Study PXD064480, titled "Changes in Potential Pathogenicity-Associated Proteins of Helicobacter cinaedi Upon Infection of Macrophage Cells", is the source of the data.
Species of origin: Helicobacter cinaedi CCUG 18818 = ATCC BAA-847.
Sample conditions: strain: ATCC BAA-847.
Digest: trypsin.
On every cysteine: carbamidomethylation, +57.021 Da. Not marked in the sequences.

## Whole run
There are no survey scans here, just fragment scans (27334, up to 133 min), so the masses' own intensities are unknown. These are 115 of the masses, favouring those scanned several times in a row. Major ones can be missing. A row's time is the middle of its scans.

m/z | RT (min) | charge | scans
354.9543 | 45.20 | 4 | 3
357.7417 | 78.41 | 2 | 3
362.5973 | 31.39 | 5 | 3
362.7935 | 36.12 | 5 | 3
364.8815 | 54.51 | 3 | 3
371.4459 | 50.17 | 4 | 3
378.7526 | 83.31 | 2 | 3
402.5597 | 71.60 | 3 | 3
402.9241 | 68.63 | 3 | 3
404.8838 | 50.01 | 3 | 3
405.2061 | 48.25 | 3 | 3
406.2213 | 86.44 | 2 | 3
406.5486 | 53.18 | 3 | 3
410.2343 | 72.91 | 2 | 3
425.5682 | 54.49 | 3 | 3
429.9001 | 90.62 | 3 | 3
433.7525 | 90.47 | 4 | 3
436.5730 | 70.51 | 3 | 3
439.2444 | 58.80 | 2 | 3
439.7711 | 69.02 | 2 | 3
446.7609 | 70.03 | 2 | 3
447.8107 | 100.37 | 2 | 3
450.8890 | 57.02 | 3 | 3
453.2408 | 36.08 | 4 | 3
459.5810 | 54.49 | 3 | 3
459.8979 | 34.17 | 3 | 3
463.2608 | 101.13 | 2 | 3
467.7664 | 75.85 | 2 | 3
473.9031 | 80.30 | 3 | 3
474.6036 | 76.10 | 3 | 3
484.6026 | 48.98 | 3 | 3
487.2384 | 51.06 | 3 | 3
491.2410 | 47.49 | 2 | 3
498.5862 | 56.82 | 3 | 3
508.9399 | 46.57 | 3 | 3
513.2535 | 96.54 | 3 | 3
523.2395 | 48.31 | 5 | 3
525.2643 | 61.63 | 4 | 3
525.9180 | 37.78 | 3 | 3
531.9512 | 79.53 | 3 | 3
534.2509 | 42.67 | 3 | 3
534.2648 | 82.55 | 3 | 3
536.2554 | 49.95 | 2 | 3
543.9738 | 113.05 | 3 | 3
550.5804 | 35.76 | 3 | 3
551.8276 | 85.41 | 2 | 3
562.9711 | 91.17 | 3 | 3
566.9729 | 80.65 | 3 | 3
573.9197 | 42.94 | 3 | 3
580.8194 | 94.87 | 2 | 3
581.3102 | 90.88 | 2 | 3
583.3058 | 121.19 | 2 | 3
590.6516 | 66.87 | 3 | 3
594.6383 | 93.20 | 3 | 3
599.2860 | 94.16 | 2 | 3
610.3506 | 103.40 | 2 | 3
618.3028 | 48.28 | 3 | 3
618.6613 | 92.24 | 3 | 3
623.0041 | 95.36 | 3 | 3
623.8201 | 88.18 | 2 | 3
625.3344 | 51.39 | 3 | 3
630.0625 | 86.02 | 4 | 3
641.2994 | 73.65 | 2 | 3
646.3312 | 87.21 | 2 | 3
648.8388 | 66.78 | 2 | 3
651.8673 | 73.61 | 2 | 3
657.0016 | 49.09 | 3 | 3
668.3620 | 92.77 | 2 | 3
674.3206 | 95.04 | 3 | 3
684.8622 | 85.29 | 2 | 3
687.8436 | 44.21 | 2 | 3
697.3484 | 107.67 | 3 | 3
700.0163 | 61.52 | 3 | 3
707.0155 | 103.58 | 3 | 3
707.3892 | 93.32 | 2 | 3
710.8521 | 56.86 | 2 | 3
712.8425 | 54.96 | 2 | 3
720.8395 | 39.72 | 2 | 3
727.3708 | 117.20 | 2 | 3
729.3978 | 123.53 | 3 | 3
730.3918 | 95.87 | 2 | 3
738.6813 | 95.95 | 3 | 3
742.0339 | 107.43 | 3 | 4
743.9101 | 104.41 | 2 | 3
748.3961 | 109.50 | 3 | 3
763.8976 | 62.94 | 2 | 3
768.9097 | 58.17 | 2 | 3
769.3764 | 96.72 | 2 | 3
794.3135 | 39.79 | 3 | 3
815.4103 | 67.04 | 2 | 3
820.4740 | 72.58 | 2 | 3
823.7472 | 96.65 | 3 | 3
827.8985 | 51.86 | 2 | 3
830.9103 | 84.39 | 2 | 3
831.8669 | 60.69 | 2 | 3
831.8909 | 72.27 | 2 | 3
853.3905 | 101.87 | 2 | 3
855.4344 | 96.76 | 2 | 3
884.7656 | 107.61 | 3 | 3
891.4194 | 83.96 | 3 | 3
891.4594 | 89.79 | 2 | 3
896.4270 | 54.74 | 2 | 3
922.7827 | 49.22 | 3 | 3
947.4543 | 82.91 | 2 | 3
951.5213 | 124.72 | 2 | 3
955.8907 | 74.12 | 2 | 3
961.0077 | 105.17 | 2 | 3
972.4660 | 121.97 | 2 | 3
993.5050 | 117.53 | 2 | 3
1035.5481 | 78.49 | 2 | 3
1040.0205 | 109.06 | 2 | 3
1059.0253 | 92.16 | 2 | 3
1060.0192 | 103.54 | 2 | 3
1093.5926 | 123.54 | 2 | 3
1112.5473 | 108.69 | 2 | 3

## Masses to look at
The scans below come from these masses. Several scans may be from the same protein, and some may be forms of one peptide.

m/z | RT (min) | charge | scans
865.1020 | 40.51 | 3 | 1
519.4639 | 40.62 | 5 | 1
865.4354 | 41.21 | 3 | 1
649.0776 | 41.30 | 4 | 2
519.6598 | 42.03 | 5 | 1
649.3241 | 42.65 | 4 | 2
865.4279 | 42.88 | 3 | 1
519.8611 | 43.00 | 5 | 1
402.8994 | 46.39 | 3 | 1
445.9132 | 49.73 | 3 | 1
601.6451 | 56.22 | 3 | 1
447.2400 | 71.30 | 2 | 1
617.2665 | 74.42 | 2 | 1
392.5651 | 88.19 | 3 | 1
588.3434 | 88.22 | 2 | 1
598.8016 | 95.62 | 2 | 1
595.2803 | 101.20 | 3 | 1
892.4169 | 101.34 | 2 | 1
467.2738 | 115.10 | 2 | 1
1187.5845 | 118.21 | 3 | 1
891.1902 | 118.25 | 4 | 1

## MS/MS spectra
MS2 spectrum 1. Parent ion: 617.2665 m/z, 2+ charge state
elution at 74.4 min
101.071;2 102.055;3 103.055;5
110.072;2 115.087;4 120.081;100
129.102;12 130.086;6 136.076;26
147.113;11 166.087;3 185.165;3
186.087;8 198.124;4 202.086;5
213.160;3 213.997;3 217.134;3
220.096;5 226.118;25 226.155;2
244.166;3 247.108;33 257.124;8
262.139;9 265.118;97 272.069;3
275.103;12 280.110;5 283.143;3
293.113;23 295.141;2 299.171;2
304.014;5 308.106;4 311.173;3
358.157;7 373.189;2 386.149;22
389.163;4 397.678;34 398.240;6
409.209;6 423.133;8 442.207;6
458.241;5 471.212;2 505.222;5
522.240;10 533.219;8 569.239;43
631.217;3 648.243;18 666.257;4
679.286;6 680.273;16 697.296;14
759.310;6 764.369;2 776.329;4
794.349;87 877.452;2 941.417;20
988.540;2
Peaks accounted for:
- y1 +K, 147.113
- y2 +D, 262.139
- y3 +F, 409.209
- y4 +C, 569.239
- y5 +Q, 697.296
- y6 +P, 794.349
- y6(2+), 397.678
- y7 +F, 941.417
- y7(2+), 471.212
- b2 +EY, 293.113
- y1-H2O, 129.102
- y1-NH3, 130.086
- y5-H2O, 679.286
- y5-NH3, 680.273
- y6-NH3(2+), 389.163
- b2-H2O, 275.103
- a1, 102.055
- a2, 265.118
- int(PQ-CO), 198.124
- int(PQ), 226.118
- int(CF-CO), 280.110
- int(CF), 308.106
- int(FPQ), 373.189
- int(PQC), 386.149
- int(CFD), 423.133
- int(FPQC), 533.219
- int(PQCFD), 648.243
- imm. Q, 101.071
- imm. F, 120.081
- imm. Y, 136.076
Proposed sequence: EYFPQCFDK
ID confidence: 99%
Probable second peptide in the scan: ANAVLLEPMM(+15.99)K/2 at m/z 616.82, with b2 186.087, b3 257.124, y4 522.240, y6 764.369, y7 877.452

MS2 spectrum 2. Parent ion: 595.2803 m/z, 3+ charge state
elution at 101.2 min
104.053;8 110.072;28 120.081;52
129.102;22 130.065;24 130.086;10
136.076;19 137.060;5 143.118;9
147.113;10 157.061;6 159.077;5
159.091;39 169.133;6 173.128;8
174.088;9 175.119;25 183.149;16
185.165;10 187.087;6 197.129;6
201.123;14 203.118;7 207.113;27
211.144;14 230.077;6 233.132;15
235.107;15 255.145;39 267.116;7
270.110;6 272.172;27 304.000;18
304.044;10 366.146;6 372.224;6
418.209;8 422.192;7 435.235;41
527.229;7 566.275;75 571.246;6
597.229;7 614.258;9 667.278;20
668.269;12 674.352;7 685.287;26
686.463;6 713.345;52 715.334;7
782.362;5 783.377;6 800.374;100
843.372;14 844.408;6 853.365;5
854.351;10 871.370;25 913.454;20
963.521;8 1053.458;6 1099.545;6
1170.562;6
Peaks accounted for:
- y1 +R, 175.119
- y2 +P, 272.172
- y3 +Y, 435.235
- y4 +M, 566.275
- y5 +F, 713.345
- y6 +S, 800.374
- y7 +L, 913.454
- y8 +W, 1099.545
- y9 +A, 1170.562
- b5, 527.229
- b6 +S, 614.258
- b7 +A, 685.287
- b8 +W, 871.370
- y2-NH3, 255.145
- y3-NH3, 418.209
- y6-H2O, 782.362
- b6-NH3, 597.229
- b7-H2O, 667.278
- b7-NH3, 668.269
- b8-H2O, 853.365
- b8-NH3, 854.351
- a2, 174.088
- a8, 843.372
- int(SA), 159.077
- int(LS-CO), 173.128
- int(LS), 201.123
- int(SF-CO), 207.113
- int(SF), 235.107
- int(SFM), 366.146
- imm. M, 104.053
- imm. H, 110.072
- imm. F, 120.081
- imm. Y, 136.076
- imm. W, 159.091
Proposed sequence: NSSTHSAWLSFMYPR
ID confidence: 99%

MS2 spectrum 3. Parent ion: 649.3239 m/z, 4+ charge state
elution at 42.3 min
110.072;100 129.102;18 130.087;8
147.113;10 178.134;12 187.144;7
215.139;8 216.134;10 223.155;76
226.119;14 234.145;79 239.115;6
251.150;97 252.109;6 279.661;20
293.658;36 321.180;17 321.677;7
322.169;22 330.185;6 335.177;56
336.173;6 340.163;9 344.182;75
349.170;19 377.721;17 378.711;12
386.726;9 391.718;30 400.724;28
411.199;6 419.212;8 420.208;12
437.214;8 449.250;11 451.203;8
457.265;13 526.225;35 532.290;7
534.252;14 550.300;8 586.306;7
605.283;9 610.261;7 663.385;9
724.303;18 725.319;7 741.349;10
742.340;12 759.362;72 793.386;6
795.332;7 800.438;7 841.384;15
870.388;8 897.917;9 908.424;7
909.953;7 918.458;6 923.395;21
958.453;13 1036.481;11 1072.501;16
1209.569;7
Peaks accounted for:
- y1 +K, 147.113
- y2 +S, 234.145
- y3 +N(+0.98), 349.170
- y4 +A, 420.208
- y5 +N, 534.252
- y7 +PQ, 759.362
- y9 +AQ, 958.453
- y10 +N, 1072.501
- y11 +H, 1209.569
- y11(2+), 605.283
- y16(2+), 841.384
- y17(2+) +I, 897.917
- b2 +HL, 251.150
- b4 +PT, 449.250
- b5 +H, 586.306
- b5(2+), 293.658
- b6(2+) +T, 344.182
- b7 +L, 800.438
- b7(2+), 400.724
- b8(2+) +I, 457.265
- b17(2+), 918.458
- y1-H2O, 129.102
- y1-NH3, 130.087
- y2-H2O, 216.134
- y7-H2O, 741.349
- y7-NH3, 742.340
- y8-NH3, 870.388
- b6-H2O(2+), 335.177
- b7-H2O(2+), 391.718
- b17-NH3(2+), 909.953
- a2, 223.155
- int(TL-CO), 187.144
- int(TL), 215.139
- int(QP), 226.119
- int(TH), 239.115
- int(HN), 252.109
- int(THT), 340.163
- int(NAQP), 411.199
- int(PTHT), 437.214
- int(HNAQ), 451.203
- int(PQNAN(+0.98)), 526.225
- int(PTHTL), 550.300
- int(PTHTLI), 663.385
- imm. H, 110.072
Proposed sequence: HLPTHTLIAQDSAHNAQPQNAN(+0.98)SK
ID confidence: 99%

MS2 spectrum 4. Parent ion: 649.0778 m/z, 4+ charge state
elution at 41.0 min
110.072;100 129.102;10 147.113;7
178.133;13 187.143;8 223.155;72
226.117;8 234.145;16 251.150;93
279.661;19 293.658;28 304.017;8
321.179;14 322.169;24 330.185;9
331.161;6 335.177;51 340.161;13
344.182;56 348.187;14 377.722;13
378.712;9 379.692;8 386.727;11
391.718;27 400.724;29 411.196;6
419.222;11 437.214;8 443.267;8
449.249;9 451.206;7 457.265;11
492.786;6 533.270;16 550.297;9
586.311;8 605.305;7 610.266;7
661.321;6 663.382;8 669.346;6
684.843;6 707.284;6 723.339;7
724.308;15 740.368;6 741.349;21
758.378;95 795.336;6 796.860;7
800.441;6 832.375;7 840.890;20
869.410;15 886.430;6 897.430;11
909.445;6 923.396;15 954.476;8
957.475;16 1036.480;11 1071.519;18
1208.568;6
Compared with scan 3, the neutral mass is about 0.98 Da lighter. Shared peaks include that scan's b5, b5(2+), b6(2+), b7, b7(2+), b8(2+), y1 and y2. Moved by the same mass: that scan's y3 to 348.187, y4 to 419.222, y5 to 533.270, y7 to 758.378, y9 to 957.475.
Peaks accounted for:
- y1 +K, 147.113
- y2 +S, 234.145
- y3 +N, 348.187
- y4 +A, 419.222
- y5 +N, 533.270
- y6 +Q, 661.321
- y6(2+), 331.161
- y7 +P, 758.378
- y7(2+), 379.692
- y8 +Q, 886.430
- y9 +A, 957.475
- y10 +N, 1071.519
- y11 +H, 1208.568
- y14(2+) +DSA, 741.349
- y16(2+) +AQ, 840.890
- y17(2+) +I, 897.430
- b2 +HL, 251.150
- b4 +PT, 449.249
- b5 +H, 586.311
- b5(2+), 293.658
- b6(2+) +T, 344.182
- b7 +L, 800.441
- b7(2+), 400.724
- b8(2+) +I, 457.265
- b9(2+) +A, 492.786
- y1-H2O, 129.102
- y7-H2O, 740.368
- y8-NH3, 869.410
- y15-NH3(2+), 796.860
- y16-NH3(2+), 832.375
- b6-H2O, 669.346
- b6-H2O(2+), 335.177
- b7-H2O(2+), 391.718
- b13-NH3(2+), 684.843
- b17-H2O(2+), 909.445
- a2, 223.155
- int(QP), 226.117
- int(THT), 340.161
- int(NAQP), 411.196
- int(PTHT), 437.214
- int(HNAQ), 451.206
- int(PTHTL), 550.297
- int(PTHTLI), 663.382
- imm. H, 110.072
Proposed sequence: HLPTHTLIAQDSAHNAQPQNANSK
ID confidence: 99%

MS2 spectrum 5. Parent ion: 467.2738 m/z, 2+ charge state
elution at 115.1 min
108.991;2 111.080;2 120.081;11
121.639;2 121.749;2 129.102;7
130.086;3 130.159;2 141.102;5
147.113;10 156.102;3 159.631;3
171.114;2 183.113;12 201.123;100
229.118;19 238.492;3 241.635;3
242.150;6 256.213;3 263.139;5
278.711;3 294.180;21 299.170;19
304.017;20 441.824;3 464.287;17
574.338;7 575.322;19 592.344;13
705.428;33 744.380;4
Peaks accounted for:
- y1 +K, 147.113
- y2 +F, 294.180
- y4 +GL, 464.287
- y5 +Q, 592.344
- y6 +L, 705.428
- b2 +DL, 229.118
- y1-H2O, 129.102
- y1-NH3, 130.086
- y5-NH3, 575.322
- a2, 201.123
- int(GL), 171.114
- int(LQ), 242.150
- int(LQG), 299.170
- imm. F, 120.081
Proposed sequence: DLLQGLFK
ID confidence: 99%

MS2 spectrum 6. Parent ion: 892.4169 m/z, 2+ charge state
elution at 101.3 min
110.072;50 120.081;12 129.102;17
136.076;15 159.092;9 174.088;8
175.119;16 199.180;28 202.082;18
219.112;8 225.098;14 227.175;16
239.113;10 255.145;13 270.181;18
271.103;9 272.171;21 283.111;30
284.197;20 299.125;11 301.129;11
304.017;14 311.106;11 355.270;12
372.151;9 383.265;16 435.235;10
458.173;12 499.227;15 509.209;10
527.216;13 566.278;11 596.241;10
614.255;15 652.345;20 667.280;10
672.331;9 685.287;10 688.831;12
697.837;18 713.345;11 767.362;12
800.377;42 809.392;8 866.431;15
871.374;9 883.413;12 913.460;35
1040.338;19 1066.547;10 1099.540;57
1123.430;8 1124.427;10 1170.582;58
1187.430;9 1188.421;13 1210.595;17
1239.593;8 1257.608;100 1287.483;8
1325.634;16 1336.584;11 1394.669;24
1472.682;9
Same neutral mass as scan 2, in a different charge state and at about the same time. The peaks in common include that scan's y2, y3, y4, y5, y6, y7, y8 and y9.
Peaks accounted for:
- y1 +R, 175.119
- y2 +P, 272.171
- y3 +Y, 435.235
- y4 +M, 566.278
- y5 +F, 713.345
- y6 +S, 800.377
- y7 +L, 913.460
- y8 +W, 1099.540
- y9 +A, 1170.582
- y10 +S, 1257.608
- y11 +H, 1394.669
- y11(2+), 697.837
- b2 +NS, 202.082
- b5 +STH, 527.216
- b6 +S, 614.255
- b7 +A, 685.287
- b8 +W, 871.374
- y2-NH3, 255.145
- y10-H2O, 1239.593
- y11-H2O(2+), 688.831
- b3-H2O, 271.103
- b4-H2O, 372.151
- b5-H2O, 509.209
- b6-H2O, 596.241
- b7-H2O, 667.280
- a2, 174.088
- a5, 499.227
- p-H2O(2+), 883.413
- int(HS), 225.098
- int(TH), 239.113
- imm. H, 110.072
- imm. F, 120.081
- imm. Y, 136.076
- imm. W, 159.092
Proposed sequence: NSSTHSAWLSFMYPR
ID confidence: 99%

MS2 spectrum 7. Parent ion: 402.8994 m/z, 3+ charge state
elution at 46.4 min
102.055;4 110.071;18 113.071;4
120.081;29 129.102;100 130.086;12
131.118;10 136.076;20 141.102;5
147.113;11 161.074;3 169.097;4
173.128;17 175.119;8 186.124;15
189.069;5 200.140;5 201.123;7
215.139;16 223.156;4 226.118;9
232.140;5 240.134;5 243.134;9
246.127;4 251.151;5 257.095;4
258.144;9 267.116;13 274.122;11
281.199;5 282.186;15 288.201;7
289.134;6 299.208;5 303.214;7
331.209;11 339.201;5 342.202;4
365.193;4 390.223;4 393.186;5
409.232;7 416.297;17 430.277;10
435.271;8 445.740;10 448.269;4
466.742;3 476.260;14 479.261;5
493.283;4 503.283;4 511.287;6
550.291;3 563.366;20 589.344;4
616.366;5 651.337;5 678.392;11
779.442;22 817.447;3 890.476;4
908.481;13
Peaks accounted for:
- y1 +K, 147.113
- y2 +R, 303.214
- y3 +L, 416.297
- y4 +F, 563.366
- y4(2+), 282.186
- y5 +D, 678.392
- y6 +T, 779.442
- y6(2+), 390.223
- y7 +E, 908.481
- y8(2+) +I, 511.287
- b2 +GK, 186.124
- b3 +I, 299.208
- y1-H2O, 129.102
- y1-NH3, 130.086
- y3-NH3(2+), 200.140
- y7-H2O, 890.476
- y7-H2O(2+), 445.740
- b2-NH3, 169.097
- b3-H2O, 281.199
- b3-H2O(2+), 141.102
- imm. E, 102.055
- imm. F, 120.081
Proposed sequence: GKIETDFLRK
ID confidence: 99%

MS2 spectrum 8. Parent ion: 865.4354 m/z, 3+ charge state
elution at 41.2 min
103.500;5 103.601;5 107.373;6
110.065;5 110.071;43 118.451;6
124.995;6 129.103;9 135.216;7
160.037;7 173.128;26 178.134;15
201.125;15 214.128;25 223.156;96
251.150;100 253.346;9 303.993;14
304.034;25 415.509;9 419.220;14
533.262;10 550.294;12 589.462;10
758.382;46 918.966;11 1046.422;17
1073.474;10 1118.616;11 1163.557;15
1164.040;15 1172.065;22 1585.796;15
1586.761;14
Peaks accounted for:
- y4, 419.220
- y5 +N, 533.262
- y7 +PQ, 758.382
- y22(2+), 1172.065
- b2 +HL, 251.150
- y1-H2O, 129.103
- y22-NH3(2+), 1163.557
- a2, 223.156
- int(PTHTL), 550.294
- imm. H, 110.071
Proposed sequence: HLPTHTLIAQDSAHNAQPQNANSK at M+1
ID confidence: 60%

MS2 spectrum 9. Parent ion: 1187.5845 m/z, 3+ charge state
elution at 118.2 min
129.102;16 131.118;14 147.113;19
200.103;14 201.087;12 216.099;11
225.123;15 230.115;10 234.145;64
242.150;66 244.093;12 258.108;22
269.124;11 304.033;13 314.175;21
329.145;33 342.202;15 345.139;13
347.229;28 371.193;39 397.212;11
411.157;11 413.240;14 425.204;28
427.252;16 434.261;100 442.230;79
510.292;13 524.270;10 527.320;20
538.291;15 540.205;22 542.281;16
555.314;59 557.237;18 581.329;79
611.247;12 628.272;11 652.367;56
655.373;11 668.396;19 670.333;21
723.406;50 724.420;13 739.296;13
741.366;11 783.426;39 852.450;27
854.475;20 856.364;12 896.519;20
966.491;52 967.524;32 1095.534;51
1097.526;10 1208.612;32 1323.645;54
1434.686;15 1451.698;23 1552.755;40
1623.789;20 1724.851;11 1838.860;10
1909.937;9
Peaks accounted for:
- y1 +K, 147.113
- y2 +S, 234.145
- y3 +L, 347.229
- y4 +S, 434.261
- y5 +F, 581.329
- y6 +A, 652.367
- y7 +A, 723.406
- y8 +E, 852.450
- y9 +N, 966.491
- y10 +E, 1095.534
- y11 +L, 1208.612
- y12 +D, 1323.645
- y13 +Q, 1451.698
- y14 +T, 1552.755
- y15 +A, 1623.789
- y16 +T, 1724.851
- y17 +N, 1838.860
- b2 +LQ, 242.150
- b3 +E, 371.193
- b4 +A, 442.230
- b5 +I, 555.314
- b6 +L, 668.396
- b7 +D, 783.426
- b8 +L, 896.519
- y1-H2O, 129.102
- y13-NH3, 1434.686
- b2-NH3, 225.123
- b4-NH3, 425.204
- b5-NH3, 538.291
- a5, 527.320
- int(AQ), 200.103
- int(EA), 201.087
- int(NT), 216.099
- int(TQ), 230.115
- int(EN), 244.093
- int(QE), 258.108
- int(QEA), 329.145
- int(ILD), 342.202
- int(TQD), 345.139
- int(AILD), 413.240
- int(EAIL), 427.252
Proposed sequence: LQEAILDLAQENNAQANTATQDLENEAAFSLSK
ID confidence: 99%

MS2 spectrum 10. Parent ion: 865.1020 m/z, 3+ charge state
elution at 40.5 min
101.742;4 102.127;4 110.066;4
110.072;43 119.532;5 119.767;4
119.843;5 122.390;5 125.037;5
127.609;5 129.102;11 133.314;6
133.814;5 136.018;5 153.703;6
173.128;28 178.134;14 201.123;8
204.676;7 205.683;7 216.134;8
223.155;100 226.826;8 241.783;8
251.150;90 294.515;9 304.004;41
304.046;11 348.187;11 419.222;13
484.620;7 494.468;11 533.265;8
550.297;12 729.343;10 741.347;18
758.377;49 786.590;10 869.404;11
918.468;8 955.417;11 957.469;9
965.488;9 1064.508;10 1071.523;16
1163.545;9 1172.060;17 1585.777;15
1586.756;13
The same neutral mass as scan 4, in a different charge state and at about the same time. The peaks in common include scan 4's b2, y3, y4, y5, y7, y9, y10 and y14(2+).
Peaks accounted for:
- y3 +NSK, 348.187
- y4 +A, 419.222
- y5 +N, 533.265
- y7 +PQ, 758.377
- y9 +AQ, 957.469
- y10 +N, 1071.523
- y14(2+), 741.347
- y22(2+), 1172.060
- b2 +HL, 251.150
- b17(2+), 918.468
- y1-H2O, 129.102
- y2-H2O, 216.134
- y8-NH3, 869.404
- y20-NH3(2+), 1064.508
- y22-NH3(2+), 1163.545
- a2, 223.155
- int(PTHTL), 550.297
- imm. H, 110.072
Proposed sequence: HLPTHTLIAQDSAHNAQPQNANSK
ID confidence: 90%

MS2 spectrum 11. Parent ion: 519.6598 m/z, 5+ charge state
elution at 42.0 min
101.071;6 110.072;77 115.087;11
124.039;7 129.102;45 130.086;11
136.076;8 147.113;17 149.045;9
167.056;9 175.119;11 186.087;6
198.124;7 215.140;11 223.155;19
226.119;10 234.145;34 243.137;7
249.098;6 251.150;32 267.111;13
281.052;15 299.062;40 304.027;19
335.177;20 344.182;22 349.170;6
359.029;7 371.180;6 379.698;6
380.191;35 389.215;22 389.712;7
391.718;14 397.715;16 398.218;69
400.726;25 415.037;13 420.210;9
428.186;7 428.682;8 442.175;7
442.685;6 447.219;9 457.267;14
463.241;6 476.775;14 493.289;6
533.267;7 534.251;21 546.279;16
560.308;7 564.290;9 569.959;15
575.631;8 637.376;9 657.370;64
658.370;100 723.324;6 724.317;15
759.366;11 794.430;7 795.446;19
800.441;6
The same neutral mass as scan 3, at another charge and at about the same time. Recurring here: scan 3's b7(2+), b8(2+), y1, y2, y3, y4, y5 and y7.
Peaks accounted for:
- y1 +K, 147.113
- y2 +S, 234.145
- y3 +N(+0.98), 349.170
- y4 +A, 420.210
- y5 +N, 534.251
- y7 +PQ, 759.366
- b2 +HL, 251.150
- b6(2+), 344.182
- b7 +L, 800.441
- b7(2+), 400.726
- b8(2+) +I, 457.267
- b15(3+), 546.279
- b16(3+) +A, 569.959
- y1-H2O, 129.102
- y1-NH3, 130.086
- y7-H2O(2+), 371.180
- b6-H2O(2+), 335.177
- b7-H2O(2+), 391.718
- a2, 223.155
- imm. Q, 101.071
- imm. H, 110.072
Proposed sequence: HLPTHTLIAQDSAHNAQPQNAN(+0.98)SK
ID confidence: 95%

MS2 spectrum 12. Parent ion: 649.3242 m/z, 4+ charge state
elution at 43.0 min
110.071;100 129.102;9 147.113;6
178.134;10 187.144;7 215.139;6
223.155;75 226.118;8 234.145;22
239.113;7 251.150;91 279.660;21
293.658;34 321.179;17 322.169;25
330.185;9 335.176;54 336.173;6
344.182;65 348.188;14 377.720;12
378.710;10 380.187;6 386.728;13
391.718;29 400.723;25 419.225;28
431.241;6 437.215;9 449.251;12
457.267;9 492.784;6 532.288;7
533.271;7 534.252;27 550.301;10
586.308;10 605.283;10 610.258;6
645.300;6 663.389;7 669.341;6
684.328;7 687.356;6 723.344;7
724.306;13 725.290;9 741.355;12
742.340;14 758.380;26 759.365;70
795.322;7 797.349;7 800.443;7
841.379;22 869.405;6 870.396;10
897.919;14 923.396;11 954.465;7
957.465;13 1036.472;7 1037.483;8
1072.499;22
The same precursor as scan 3. A modification may sit on another residue here, which would move the fragments between the two sites. The peaks in common include scan 3's y1, y2, y5, y7, y10, y11(2+), y16(2+) and y17(2+).
Peaks accounted for:
- y1 +K, 147.113
- y2 +S, 234.145
- y3 +N, 348.188
- y4 +A, 419.225
- y5 +N(+0.98), 534.252
- y7 +PQ, 759.365
- y7(2+), 380.187
- y10 +NAQ, 1072.499
- y11(2+) +H, 605.283
- y16(2+), 841.379
- y17(2+) +I, 897.919
- y18(2+) +L, 954.465
- b2 +HL, 251.150
- b4 +PT, 449.251
- b5 +H, 586.308
- b5(2+), 293.658
- b6 +T, 687.356
- b6(2+), 344.182
- b7 +L, 800.443
- b7(2+), 400.723
- b8(2+) +I, 457.267
- b9(2+) +A, 492.784
- y1-H2O, 129.102
- y7-H2O, 741.355
- y7-NH3, 742.340
- y8-H2O, 869.405
- y8-NH3, 870.396
- y15-NH3(2+), 797.349
- b4-H2O, 431.241
- b6-H2O, 669.341
- b6-H2O(2+), 335.176
- b7-H2O(2+), 391.718
- a2, 223.155
- int(TL-CO), 187.144
- int(TL), 215.139
- int(QP), 226.118
- int(TH), 239.113
- int(PTHT), 437.215
- int(PTHTL), 550.301
- imm. H, 110.071
Proposed sequence: HLPTHTLIAQDSAHNAQPQN(+0.98)ANSK
ID confidence: 95%

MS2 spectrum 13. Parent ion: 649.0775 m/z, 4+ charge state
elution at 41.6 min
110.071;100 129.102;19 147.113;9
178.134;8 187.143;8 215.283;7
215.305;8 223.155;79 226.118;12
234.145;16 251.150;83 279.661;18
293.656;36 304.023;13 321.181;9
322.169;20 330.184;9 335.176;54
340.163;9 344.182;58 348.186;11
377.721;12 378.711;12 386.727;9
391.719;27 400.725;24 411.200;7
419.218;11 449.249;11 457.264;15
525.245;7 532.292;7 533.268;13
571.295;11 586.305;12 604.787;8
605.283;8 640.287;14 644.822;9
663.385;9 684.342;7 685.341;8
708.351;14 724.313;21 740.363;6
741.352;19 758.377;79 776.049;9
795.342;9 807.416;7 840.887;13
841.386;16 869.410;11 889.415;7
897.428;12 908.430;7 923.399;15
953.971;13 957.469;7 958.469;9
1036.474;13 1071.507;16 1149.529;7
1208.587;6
Same precursor as scan 4. Shared peaks include that scan's y4, y5, y7, y9, y10, y11, y16(2+) and y17(2+).
Peaks accounted for:
- y1 +K, 147.113
- y2 +S, 234.145
- y3 +N, 348.186
- y4 +A, 419.218
- y5 +N, 533.268
- y7 +PQ, 758.377
- y9 +AQ, 957.469
- y10 +N, 1071.507
- y11 +H, 1208.587
- y11(2+), 604.787
- y16(2+), 840.887
- y17(2+) +I, 897.428
- y18(2+) +L, 953.971
- b2 +HL, 251.150
- b4 +PT, 449.249
- b5 +H, 586.305
- b5(2+), 293.656
- b6(2+) +T, 344.182
- b7(2+) +L, 400.725
- b8(2+) +I, 457.264
- y1-H2O, 129.102
- y7-H2O, 740.363
- y8-NH3, 869.410
- b6-H2O(2+), 335.176
- b7-H2O(2+), 391.719
- b18-NH3(2+), 958.469
- a2, 223.155
- p-NH3(4+), 644.822
- int(QP), 226.118
- int(THT), 340.163
- int(NAQP), 411.200
- int(PTHTLI), 663.385
- imm. H, 110.071
- y11(2+) iso1, 605.283
- y16(2+) iso1, 841.386
Proposed sequence: HLPTHTLIAQDSAHNAQPQNANSK
ID confidence: 99%

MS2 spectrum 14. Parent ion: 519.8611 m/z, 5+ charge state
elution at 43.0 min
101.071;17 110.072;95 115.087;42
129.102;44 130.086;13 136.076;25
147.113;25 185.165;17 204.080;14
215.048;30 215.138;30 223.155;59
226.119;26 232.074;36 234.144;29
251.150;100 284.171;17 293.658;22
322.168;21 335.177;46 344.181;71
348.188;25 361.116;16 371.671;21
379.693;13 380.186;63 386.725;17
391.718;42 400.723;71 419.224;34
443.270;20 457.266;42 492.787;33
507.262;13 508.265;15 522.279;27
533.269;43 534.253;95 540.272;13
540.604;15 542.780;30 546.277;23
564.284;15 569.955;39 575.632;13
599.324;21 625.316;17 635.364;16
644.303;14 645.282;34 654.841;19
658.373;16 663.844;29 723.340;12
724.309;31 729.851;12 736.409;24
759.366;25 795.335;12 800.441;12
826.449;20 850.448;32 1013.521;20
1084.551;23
Peaks accounted for:
- y1 +K, 147.113
- y2 +S, 234.144
- y3 +N, 348.188
- y4 +A, 419.224
- y5 +N(+0.98), 534.253
- y7 +PQ, 759.366
- y7(2+), 380.186
- b2 +HL, 251.150
- b5(2+) +PTH, 293.658
- b6(2+) +T, 344.181
- b7 +L, 800.441
- b7(2+), 400.723
- b8(2+) +I, 457.266
- b9(2+) +A, 492.787
- b14(3+), 508.265
- b15(3+) +N, 546.277
- b16(3+) +A, 569.955
- y1-H2O, 129.102
- y1-NH3, 130.086
- y6-H2O, 644.303
- y6-NH3, 645.282
- y7-NH3(2+), 371.671
- b6-H2O(2+), 335.177
- b7-H2O(2+), 391.718
- a2, 223.155
- int(TL), 215.138
- int(QP), 226.119
- imm. Q, 101.071
- imm. H, 110.072
Proposed sequence: HLPTHTLIAQDSAHNAQPQN(+0.98)ANSK at M+1
ID confidence: 75%
Lower-ranked matches: HLPTHTLIAQDSAHNAQPQ(+0.98)NANSK at M+1 (confidence 10%)

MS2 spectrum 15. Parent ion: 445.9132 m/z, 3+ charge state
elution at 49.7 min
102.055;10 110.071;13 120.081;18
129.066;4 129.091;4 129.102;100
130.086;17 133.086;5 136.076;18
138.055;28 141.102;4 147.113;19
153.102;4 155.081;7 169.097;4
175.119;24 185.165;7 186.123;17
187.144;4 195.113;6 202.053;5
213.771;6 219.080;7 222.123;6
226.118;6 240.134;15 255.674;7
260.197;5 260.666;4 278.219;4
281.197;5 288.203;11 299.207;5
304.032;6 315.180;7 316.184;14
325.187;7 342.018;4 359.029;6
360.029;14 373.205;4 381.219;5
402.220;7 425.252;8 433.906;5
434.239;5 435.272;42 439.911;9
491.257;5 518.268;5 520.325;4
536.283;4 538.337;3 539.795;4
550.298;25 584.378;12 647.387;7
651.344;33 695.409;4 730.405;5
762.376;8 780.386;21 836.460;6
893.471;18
Peaks accounted for:
- y1 +R, 175.119
- y2 +L, 288.203
- y3 +F, 435.272
- y4 +D, 550.298
- y5 +T, 651.344
- y6 +E, 780.386
- y7 +I, 893.471
- y9(2+) +GK, 539.795
- y6-H2O, 762.376
- b2-H2O, 240.134
- b4-H2O, 425.252
- b5-H2O, 538.337
- a1, 102.055
- p-H2O(3+), 439.911
- int(GKI), 299.207
- imm. F, 120.081
Proposed sequence: EKGKIETDFLR
ID confidence: 99%

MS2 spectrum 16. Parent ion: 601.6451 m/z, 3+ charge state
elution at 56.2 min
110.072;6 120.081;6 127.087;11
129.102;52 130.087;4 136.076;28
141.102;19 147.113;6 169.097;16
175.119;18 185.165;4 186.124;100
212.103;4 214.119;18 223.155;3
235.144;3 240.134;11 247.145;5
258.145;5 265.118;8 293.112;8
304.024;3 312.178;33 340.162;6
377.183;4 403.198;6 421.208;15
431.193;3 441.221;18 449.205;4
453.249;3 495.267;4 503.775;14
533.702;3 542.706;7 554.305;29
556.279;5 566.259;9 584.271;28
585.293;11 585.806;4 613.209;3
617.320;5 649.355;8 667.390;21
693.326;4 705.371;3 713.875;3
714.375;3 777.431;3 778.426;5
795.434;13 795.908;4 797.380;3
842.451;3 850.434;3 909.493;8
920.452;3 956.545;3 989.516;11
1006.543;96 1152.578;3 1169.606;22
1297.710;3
Peaks accounted for:
- y1 +R, 175.119
- y2 +H, 312.178
- y3 +E, 441.221
- y4 +I, 554.305
- y5 +L, 667.390
- y7 +NQ, 909.493
- y8 +P, 1006.543
- y8(2+), 503.775
- y9 +Y, 1169.606
- y10 +K, 1297.710
- y10(2+), 649.355
- y11(2+) +E, 713.875
- b2 +NV, 214.119
- b3 +Y, 377.183
- b6 +EKY, 797.380
- y6-H2O, 777.431
- y6-NH3, 778.426
- y8-NH3, 989.516
- y8-NH3(2+), 495.267
- y9-NH3, 1152.578
- a2, 186.124
- int(PN), 212.103
- int(EK-H2O), 240.134
- int(EK), 258.145
- int(YE-CO), 265.118
- int(YE), 293.112
- int(PNQ), 340.162
- int(YEK-H2O), 403.198
- int(YEK), 421.208
- int(PNQL), 453.249
- int(YEKY), 584.271
- imm. H, 110.072
- imm. Y, 136.076
- y11(2+) iso1, 714.375
Proposed sequence: NVYEKYPNQLIEHR
ID confidence: 99%

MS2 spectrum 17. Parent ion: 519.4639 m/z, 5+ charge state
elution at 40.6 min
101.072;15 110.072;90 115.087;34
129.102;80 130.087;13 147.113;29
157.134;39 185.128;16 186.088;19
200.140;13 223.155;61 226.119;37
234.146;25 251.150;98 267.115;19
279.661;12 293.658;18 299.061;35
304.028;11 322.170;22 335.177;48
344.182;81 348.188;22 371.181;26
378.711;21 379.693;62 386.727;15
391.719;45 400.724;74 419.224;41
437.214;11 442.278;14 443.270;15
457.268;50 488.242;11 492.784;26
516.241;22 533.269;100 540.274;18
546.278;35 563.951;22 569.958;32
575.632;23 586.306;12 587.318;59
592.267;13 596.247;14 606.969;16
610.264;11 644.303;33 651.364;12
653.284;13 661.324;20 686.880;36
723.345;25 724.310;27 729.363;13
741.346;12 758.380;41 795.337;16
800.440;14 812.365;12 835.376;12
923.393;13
Same neutral mass as scan 4, at another charge and at about the same time. The peaks in common include scan 4's y2, y3, y4, y5, y6, y7, y7(2+) and y14(2+).
Peaks accounted for:
- y1 +K, 147.113
- y2 +S, 234.146
- y3 +N, 348.188
- y4 +A, 419.224
- y5 +N, 533.269
- y6 +Q, 661.324
- y7 +P, 758.380
- y7(2+), 379.693
- y14(2+), 741.346
- b2 +HL, 251.150
- b5 +PTH, 586.306
- b5(2+), 293.658
- b6(2+) +T, 344.182
- b7 +L, 800.440
- b7(2+), 400.724
- b8(2+) +I, 457.268
- b9(2+) +A, 492.784
- b15(3+), 546.278
- b16(3+) +A, 569.958
- y1-H2O, 129.102
- y1-NH3, 130.087
- y5-NH3, 516.241
- y6-NH3, 644.303
- y7-NH3(2+), 371.181
- b6-H2O(2+), 335.177
- b7-H2O(2+), 391.719
- a2, 223.155
- int(IA-CO), 157.134
- int(IA), 185.128
- int(NA), 186.088
- int(QP), 226.119
- int(PTHT), 437.214
- imm. Q, 101.072
- imm. H, 110.072
Proposed sequence: HLPTHTLIAQDSAHNAQPQNANSK
ID confidence: 99%

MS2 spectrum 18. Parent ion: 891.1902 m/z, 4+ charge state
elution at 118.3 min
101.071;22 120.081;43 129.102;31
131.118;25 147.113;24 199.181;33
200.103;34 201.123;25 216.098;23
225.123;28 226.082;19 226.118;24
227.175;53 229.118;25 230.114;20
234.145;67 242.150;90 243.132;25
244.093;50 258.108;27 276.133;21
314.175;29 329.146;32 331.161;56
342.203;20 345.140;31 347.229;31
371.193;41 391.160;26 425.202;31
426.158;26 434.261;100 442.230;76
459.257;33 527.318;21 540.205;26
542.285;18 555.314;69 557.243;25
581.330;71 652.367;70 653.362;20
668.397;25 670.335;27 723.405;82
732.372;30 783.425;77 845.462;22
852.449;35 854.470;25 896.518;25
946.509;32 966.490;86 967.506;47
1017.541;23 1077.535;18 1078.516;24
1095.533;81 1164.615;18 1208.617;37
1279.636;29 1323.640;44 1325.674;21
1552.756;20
Peaks accounted for:
- y1 +K, 147.113
- y2 +S, 234.145
- y3 +L, 347.229
- y4 +S, 434.261
- y5 +F, 581.330
- y6 +A, 652.367
- y7 +A, 723.405
- y8 +E, 852.449
- y9 +N, 966.490
- y10 +E, 1095.533
- y11 +L, 1208.617
- y12 +D, 1323.640
- y14 +TQ, 1552.756
- b2 +LQ, 242.150
- b3 +E, 371.193
- b4 +A, 442.230
- b5 +I, 555.314
- b6 +L, 668.397
- b7 +D, 783.425
- y1-H2O, 129.102
- y10-NH3, 1078.516
- b2-NH3, 225.123
- b4-NH3, 425.202
- a5, 527.318
- int(IL-CO), 199.181
- int(AQ), 200.103
- int(SL), 201.123
- int(NT), 216.098
- int(EN-H2O), 226.082
- int(IL), 227.175
- int(LD), 229.118
- int(TQ), 230.114
- int(LE), 243.132
- int(EN), 244.093
- int(QE), 258.108
- int(QEA), 329.146
- int(ILD), 342.203
- int(TQD), 345.140
- imm. Q, 101.071
- imm. F, 120.081
Proposed sequence: LQEAILDLAQENNAQANTATQDLENEAAFSLSK at M+1
ID confidence: 90%

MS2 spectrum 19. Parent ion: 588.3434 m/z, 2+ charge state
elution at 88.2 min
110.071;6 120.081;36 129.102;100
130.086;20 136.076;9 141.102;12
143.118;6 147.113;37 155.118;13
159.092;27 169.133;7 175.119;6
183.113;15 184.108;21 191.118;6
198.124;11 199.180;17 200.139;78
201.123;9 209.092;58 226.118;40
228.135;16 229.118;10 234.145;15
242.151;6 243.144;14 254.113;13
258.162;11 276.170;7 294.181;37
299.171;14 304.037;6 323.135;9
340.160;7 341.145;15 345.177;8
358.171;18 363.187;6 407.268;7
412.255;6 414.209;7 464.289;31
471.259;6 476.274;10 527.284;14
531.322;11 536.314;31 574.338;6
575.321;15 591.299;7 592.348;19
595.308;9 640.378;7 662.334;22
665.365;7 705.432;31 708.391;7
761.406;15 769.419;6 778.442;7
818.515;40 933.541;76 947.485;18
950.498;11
Against scan 5, this peptide measures about 242.14 Da heavier. Shared peaks include that scan's y1, y2, y4, y5 and y6. Shifted by that mass: that scan's b2 to 471.259 (b4 here).
Peaks accounted for:
- y1 +K, 147.113
- y2 +F, 294.181
- y3 +L, 407.268
- y4 +G, 464.289
- y5 +Q, 592.348
- y6 +L, 705.432
- y7 +L, 818.515
- y8 +D, 933.541
- y9(2+) +K, 531.322
- b2 +NK, 243.144
- b3 +D, 358.171
- b4 +L, 471.259
- b7 +LQG, 769.419
- y1-H2O, 129.102
- y1-NH3, 130.086
- y2-H2O, 276.170
- y5-NH3, 575.321
- b2-NH3, 226.118
- b3-H2O, 340.160
- b3-NH3, 341.145
- int(LQG), 299.171
- int(LLQG), 412.255
- imm. F, 120.081
Proposed sequence: NKDLLQGLFK
ID confidence: 99%
Probable second peptide in the scan: NIWVADIESK/2 at m/z 587.81, with b2 228.135, y2 234.145, y3 363.187, y4 476.274, y5 591.299, y6 662.334, y7 761.406, y8 947.485

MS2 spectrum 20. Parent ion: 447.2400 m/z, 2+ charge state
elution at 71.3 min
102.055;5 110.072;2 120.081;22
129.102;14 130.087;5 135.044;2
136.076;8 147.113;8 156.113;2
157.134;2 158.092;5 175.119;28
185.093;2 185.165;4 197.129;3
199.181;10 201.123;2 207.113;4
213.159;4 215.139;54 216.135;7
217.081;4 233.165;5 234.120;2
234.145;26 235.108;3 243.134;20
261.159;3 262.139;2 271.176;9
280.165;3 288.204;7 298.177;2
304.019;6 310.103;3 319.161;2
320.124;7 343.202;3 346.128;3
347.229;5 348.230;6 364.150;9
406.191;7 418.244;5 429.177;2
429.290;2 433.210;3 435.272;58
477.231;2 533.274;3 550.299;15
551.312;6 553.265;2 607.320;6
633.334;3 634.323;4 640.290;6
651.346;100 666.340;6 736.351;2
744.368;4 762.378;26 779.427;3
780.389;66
Compared with scan 15, this peptide measures about 442.25 Da lighter. The peaks in common include scan 15's y1, y2, y3, y4, y5 and y6.
Peaks accounted for:
- y1 +R, 175.119
- y2 +L, 288.204
- y3 +F, 435.272
- y4 +D, 550.299
- y5 +T, 651.346
- y6 +E, 780.389
- b2 +IE, 243.134
- y1-NH3, 158.092
- y2-NH3, 271.176
- y3-NH3, 418.244
- y4-NH3, 533.274
- y5-H2O, 633.334
- y5-NH3, 634.323
- y6-H2O, 762.378
- a2, 215.139
- int(TD), 217.081
- int(FL-CO), 233.165
- int(FL), 261.159
- int(ETD), 346.128
- int(TDF), 364.150
- int(TDFL), 477.231
- imm. E, 102.055
- imm. F, 120.081
Proposed sequence: IETDFLR
ID confidence: 99%
Probable second peptide in the scan: YKPSLLSFSGDK/3 at m/z 447.91, with y1 147.113, y2 262.139, y3 319.161, y4 406.191, y5 553.265, y6 640.290

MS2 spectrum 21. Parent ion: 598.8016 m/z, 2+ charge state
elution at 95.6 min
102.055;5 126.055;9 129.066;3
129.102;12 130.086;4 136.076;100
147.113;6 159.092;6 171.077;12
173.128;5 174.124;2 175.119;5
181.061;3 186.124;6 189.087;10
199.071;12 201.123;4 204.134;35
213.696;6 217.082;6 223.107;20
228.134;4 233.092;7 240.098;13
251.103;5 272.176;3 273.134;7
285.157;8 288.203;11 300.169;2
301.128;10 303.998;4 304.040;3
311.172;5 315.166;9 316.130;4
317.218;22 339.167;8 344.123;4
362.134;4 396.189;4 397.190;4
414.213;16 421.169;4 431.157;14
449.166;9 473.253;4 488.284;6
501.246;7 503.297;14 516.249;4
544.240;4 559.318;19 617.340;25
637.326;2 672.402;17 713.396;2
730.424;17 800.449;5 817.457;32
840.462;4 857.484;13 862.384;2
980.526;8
Peaks accounted for:
- y1 +K, 147.113
- y2 +G, 204.134
- y3 +L, 317.218
- y4 +W, 503.297
- y5 +N, 617.340
- y6 +L, 730.424
- y7 +S, 817.457
- y8 +Y, 980.526
- b2 +ES, 217.082
- y1-H2O, 129.102
- y1-NH3, 130.086
- y2-H2O, 186.124
- y6-NH3, 713.396
- b2-H2O, 199.071
- b3-H2O, 362.134
- b4-H2O, 449.166
- a1, 102.055
- a2, 189.087
- int(SL-CO), 173.128
- int(SL), 201.123
- int(SY-CO), 223.107
- int(LN), 228.134
- int(SY-H2O), 233.092
- int(SY), 251.103
- int(WL-CO), 272.176
- int(NW-CO), 273.134
- int(WL), 300.169
- int(NW), 301.128
- int(SLN), 315.166
- int(LNW), 414.213
- int(SLNW), 501.246
- imm. Y, 136.076
- imm. W, 159.092
Proposed sequence: ESYSLNWLGK
ID confidence: 99%

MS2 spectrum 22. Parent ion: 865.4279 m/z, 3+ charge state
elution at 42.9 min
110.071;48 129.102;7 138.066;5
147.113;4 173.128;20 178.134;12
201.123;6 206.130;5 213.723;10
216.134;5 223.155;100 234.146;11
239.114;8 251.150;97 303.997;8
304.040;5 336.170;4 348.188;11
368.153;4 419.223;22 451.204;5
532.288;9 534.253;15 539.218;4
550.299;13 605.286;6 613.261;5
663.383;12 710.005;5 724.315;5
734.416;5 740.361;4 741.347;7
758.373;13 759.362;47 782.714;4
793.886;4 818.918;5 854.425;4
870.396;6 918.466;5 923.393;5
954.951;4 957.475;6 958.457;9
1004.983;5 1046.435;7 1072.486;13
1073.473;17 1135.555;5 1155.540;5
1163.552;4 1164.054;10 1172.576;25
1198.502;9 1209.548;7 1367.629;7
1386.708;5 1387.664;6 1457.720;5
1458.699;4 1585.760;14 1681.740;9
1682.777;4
The same neutral mass as scan 11, in a different charge state. A modification may sit on another residue here, which would move the fragments between the two sites. Recurring here: scan 11's b2, y1, y2, y5 and y7.
Peaks accounted for:
- y1 +K, 147.113
- y2 +S, 234.146
- y3 +N, 348.188
- y4 +A, 419.223
- y5 +N(+0.98), 534.253
- y7 +PQ, 759.362
- y9 +AQ, 958.457
- y10 +N, 1072.486
- y11 +H, 1209.548
- y11(2+), 605.286
- y13 +SA, 1367.629
- y16 +AQD, 1681.740
- y19(2+) +TLI, 1004.983
- y22(2+) +PTH, 1172.576
- b2 +HL, 251.150
- b15(2+), 818.918
- b16(2+) +A, 854.425
- b17(2+) +Q, 918.466
- y1-H2O, 129.102
- y2-H2O, 216.134
- y7-H2O, 741.347
- y8-NH3, 870.396
- y22-H2O(2+), 1163.552
- y22-NH3(2+), 1164.054
- a2, 223.155
- int(TH), 239.114
- int(HNAQ), 451.204
- int(PTHTL), 550.299
- int(PQN(+0.98)ANS), 613.261
- int(PTHTLI), 663.383
- imm. H, 110.071
Proposed sequence: HLPTHTLIAQDSAHNAQPQN(+0.98)ANSK
ID confidence: 98%

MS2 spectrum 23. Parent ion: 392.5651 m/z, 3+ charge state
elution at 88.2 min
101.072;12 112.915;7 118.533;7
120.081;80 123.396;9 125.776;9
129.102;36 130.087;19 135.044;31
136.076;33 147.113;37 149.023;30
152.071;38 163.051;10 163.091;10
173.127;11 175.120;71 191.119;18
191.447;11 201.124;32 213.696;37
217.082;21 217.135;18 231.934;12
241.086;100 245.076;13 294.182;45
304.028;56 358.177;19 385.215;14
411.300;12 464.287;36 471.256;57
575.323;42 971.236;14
The same neutral mass as scan 19, in a different charge state and at about the same time. Shared peaks include scan 19's b3, b4, y1, y2 and y4.
Peaks accounted for:
- y1 +K, 147.113
- y2 +F, 294.182
- y4 +GL, 464.287
- b3 +NKD, 358.177
- b4 +L, 471.256
- b7(2+) +LQG, 385.215
- y1-H2O, 129.102
- y1-NH3, 130.087
- y5-NH3, 575.323
- imm. Q, 101.072
- imm. F, 120.081
Proposed sequence: NKDLLQGLFK
ID confidence: 99%

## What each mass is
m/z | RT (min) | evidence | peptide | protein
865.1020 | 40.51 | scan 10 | HLPTHTLIAQDSAHNAQPQNANSK | site-specific DNA-methyltransferase (adenine-specific) (A0AAI8MMX6)
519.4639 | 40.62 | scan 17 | HLPTHTLIAQDSAHNAQPQNANSK | site-specific DNA-methyltransferase (adenine-specific) (A0AAI8MMX6)
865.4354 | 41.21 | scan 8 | HLPTHTLIAQDSAHNAQPQNANSK at M+1 (uncertain) | site-specific DNA-methyltransferase (adenine-specific) (A0AAI8MMX6), if the peptide is right
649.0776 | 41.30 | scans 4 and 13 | HLPTHTLIAQDSAHNAQPQNANSK | site-specific DNA-methyltransferase (adenine-specific) (A0AAI8MMX6)
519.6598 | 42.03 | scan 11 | HLPTHTLIAQDSAHNAQPQNAN(+0.98)SK | site-specific DNA-methyltransferase (adenine-specific) (A0AAI8MMX6)
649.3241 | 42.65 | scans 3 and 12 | HLPTHTLIAQDSAHNAQPQNAN(+0.98)SK | site-specific DNA-methyltransferase (adenine-specific) (A0AAI8MMX6)
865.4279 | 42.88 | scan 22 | HLPTHTLIAQDSAHNAQPQN(+0.98)ANSK | site-specific DNA-methyltransferase (adenine-specific) (A0AAI8MMX6)
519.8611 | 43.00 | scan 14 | HLPTHTLIAQDSAHNAQPQN(+0.98)ANSK at M+1 (uncertain) | site-specific DNA-methyltransferase (adenine-specific) (A0AAI8MMX6)
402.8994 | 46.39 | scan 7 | GKIETDFLRK | site-specific DNA-methyltransferase (adenine-specific) (A0AAI8MMX6)
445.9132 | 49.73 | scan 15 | EKGKIETDFLR | site-specific DNA-methyltransferase (adenine-specific) (A0AAI8MMX6)
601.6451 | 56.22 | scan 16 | NVYEKYPNQLIEHR | site-specific DNA-methyltransferase (adenine-specific) (A0AAI8MMX6)
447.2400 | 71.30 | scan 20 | IETDFLR | site-specific DNA-methyltransferase (adenine-specific) (A0AAI8MMX6)
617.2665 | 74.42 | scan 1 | EYFPQCFDK | site-specific DNA-methyltransferase (adenine-specific) (A0AAI8MMX6)
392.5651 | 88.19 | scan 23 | NKDLLQGLFK | site-specific DNA-methyltransferase (adenine-specific) (A0AAI8MMX6)
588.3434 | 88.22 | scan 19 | NKDLLQGLFK | site-specific DNA-methyltransferase (adenine-specific) (A0AAI8MMX6)
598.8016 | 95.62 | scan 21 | ESYSLNWLGK | site-specific DNA-methyltransferase (adenine-specific) (A0AAI8MMX6)
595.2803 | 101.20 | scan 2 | NSSTHSAWLSFMYPR | site-specific DNA-methyltransferase (adenine-specific) (A0AAI8MMX6)
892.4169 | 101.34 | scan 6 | NSSTHSAWLSFMYPR | site-specific DNA-methyltransferase (adenine-specific) (A0AAI8MMX6)
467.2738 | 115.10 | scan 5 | DLLQGLFK | site-specific DNA-methyltransferase (adenine-specific) (A0AAI8MMX6)
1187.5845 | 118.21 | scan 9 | LQEAILDLAQENNAQANTATQDLENEAAFSLSK | site-specific DNA-methyltransferase (adenine-specific) (A0AAI8MMX6)
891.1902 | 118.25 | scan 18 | LQEAILDLAQENNAQANTATQDLENEAAFSLSK at M+1 | site-specific DNA-methyltransferase (adenine-specific) (A0AAI8MMX6)

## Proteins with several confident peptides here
- Scans 1, 2, 3, 4, 5, 6, 7, 9, 10, 11, 12, 13, 14, 15, 16, 17, 18, 19, 20, 21, 22 and 23: 11 peptides of site-specific DNA-methyltransferase (adenine-specific) (HCBAA847_1430, A0AAI8MMX6). These scans cover residues 10-18, 27-69, 77-100, 173-187, 257-266, 269-280 and 293-306 of its 623 residues. Scan 8 may belong here too.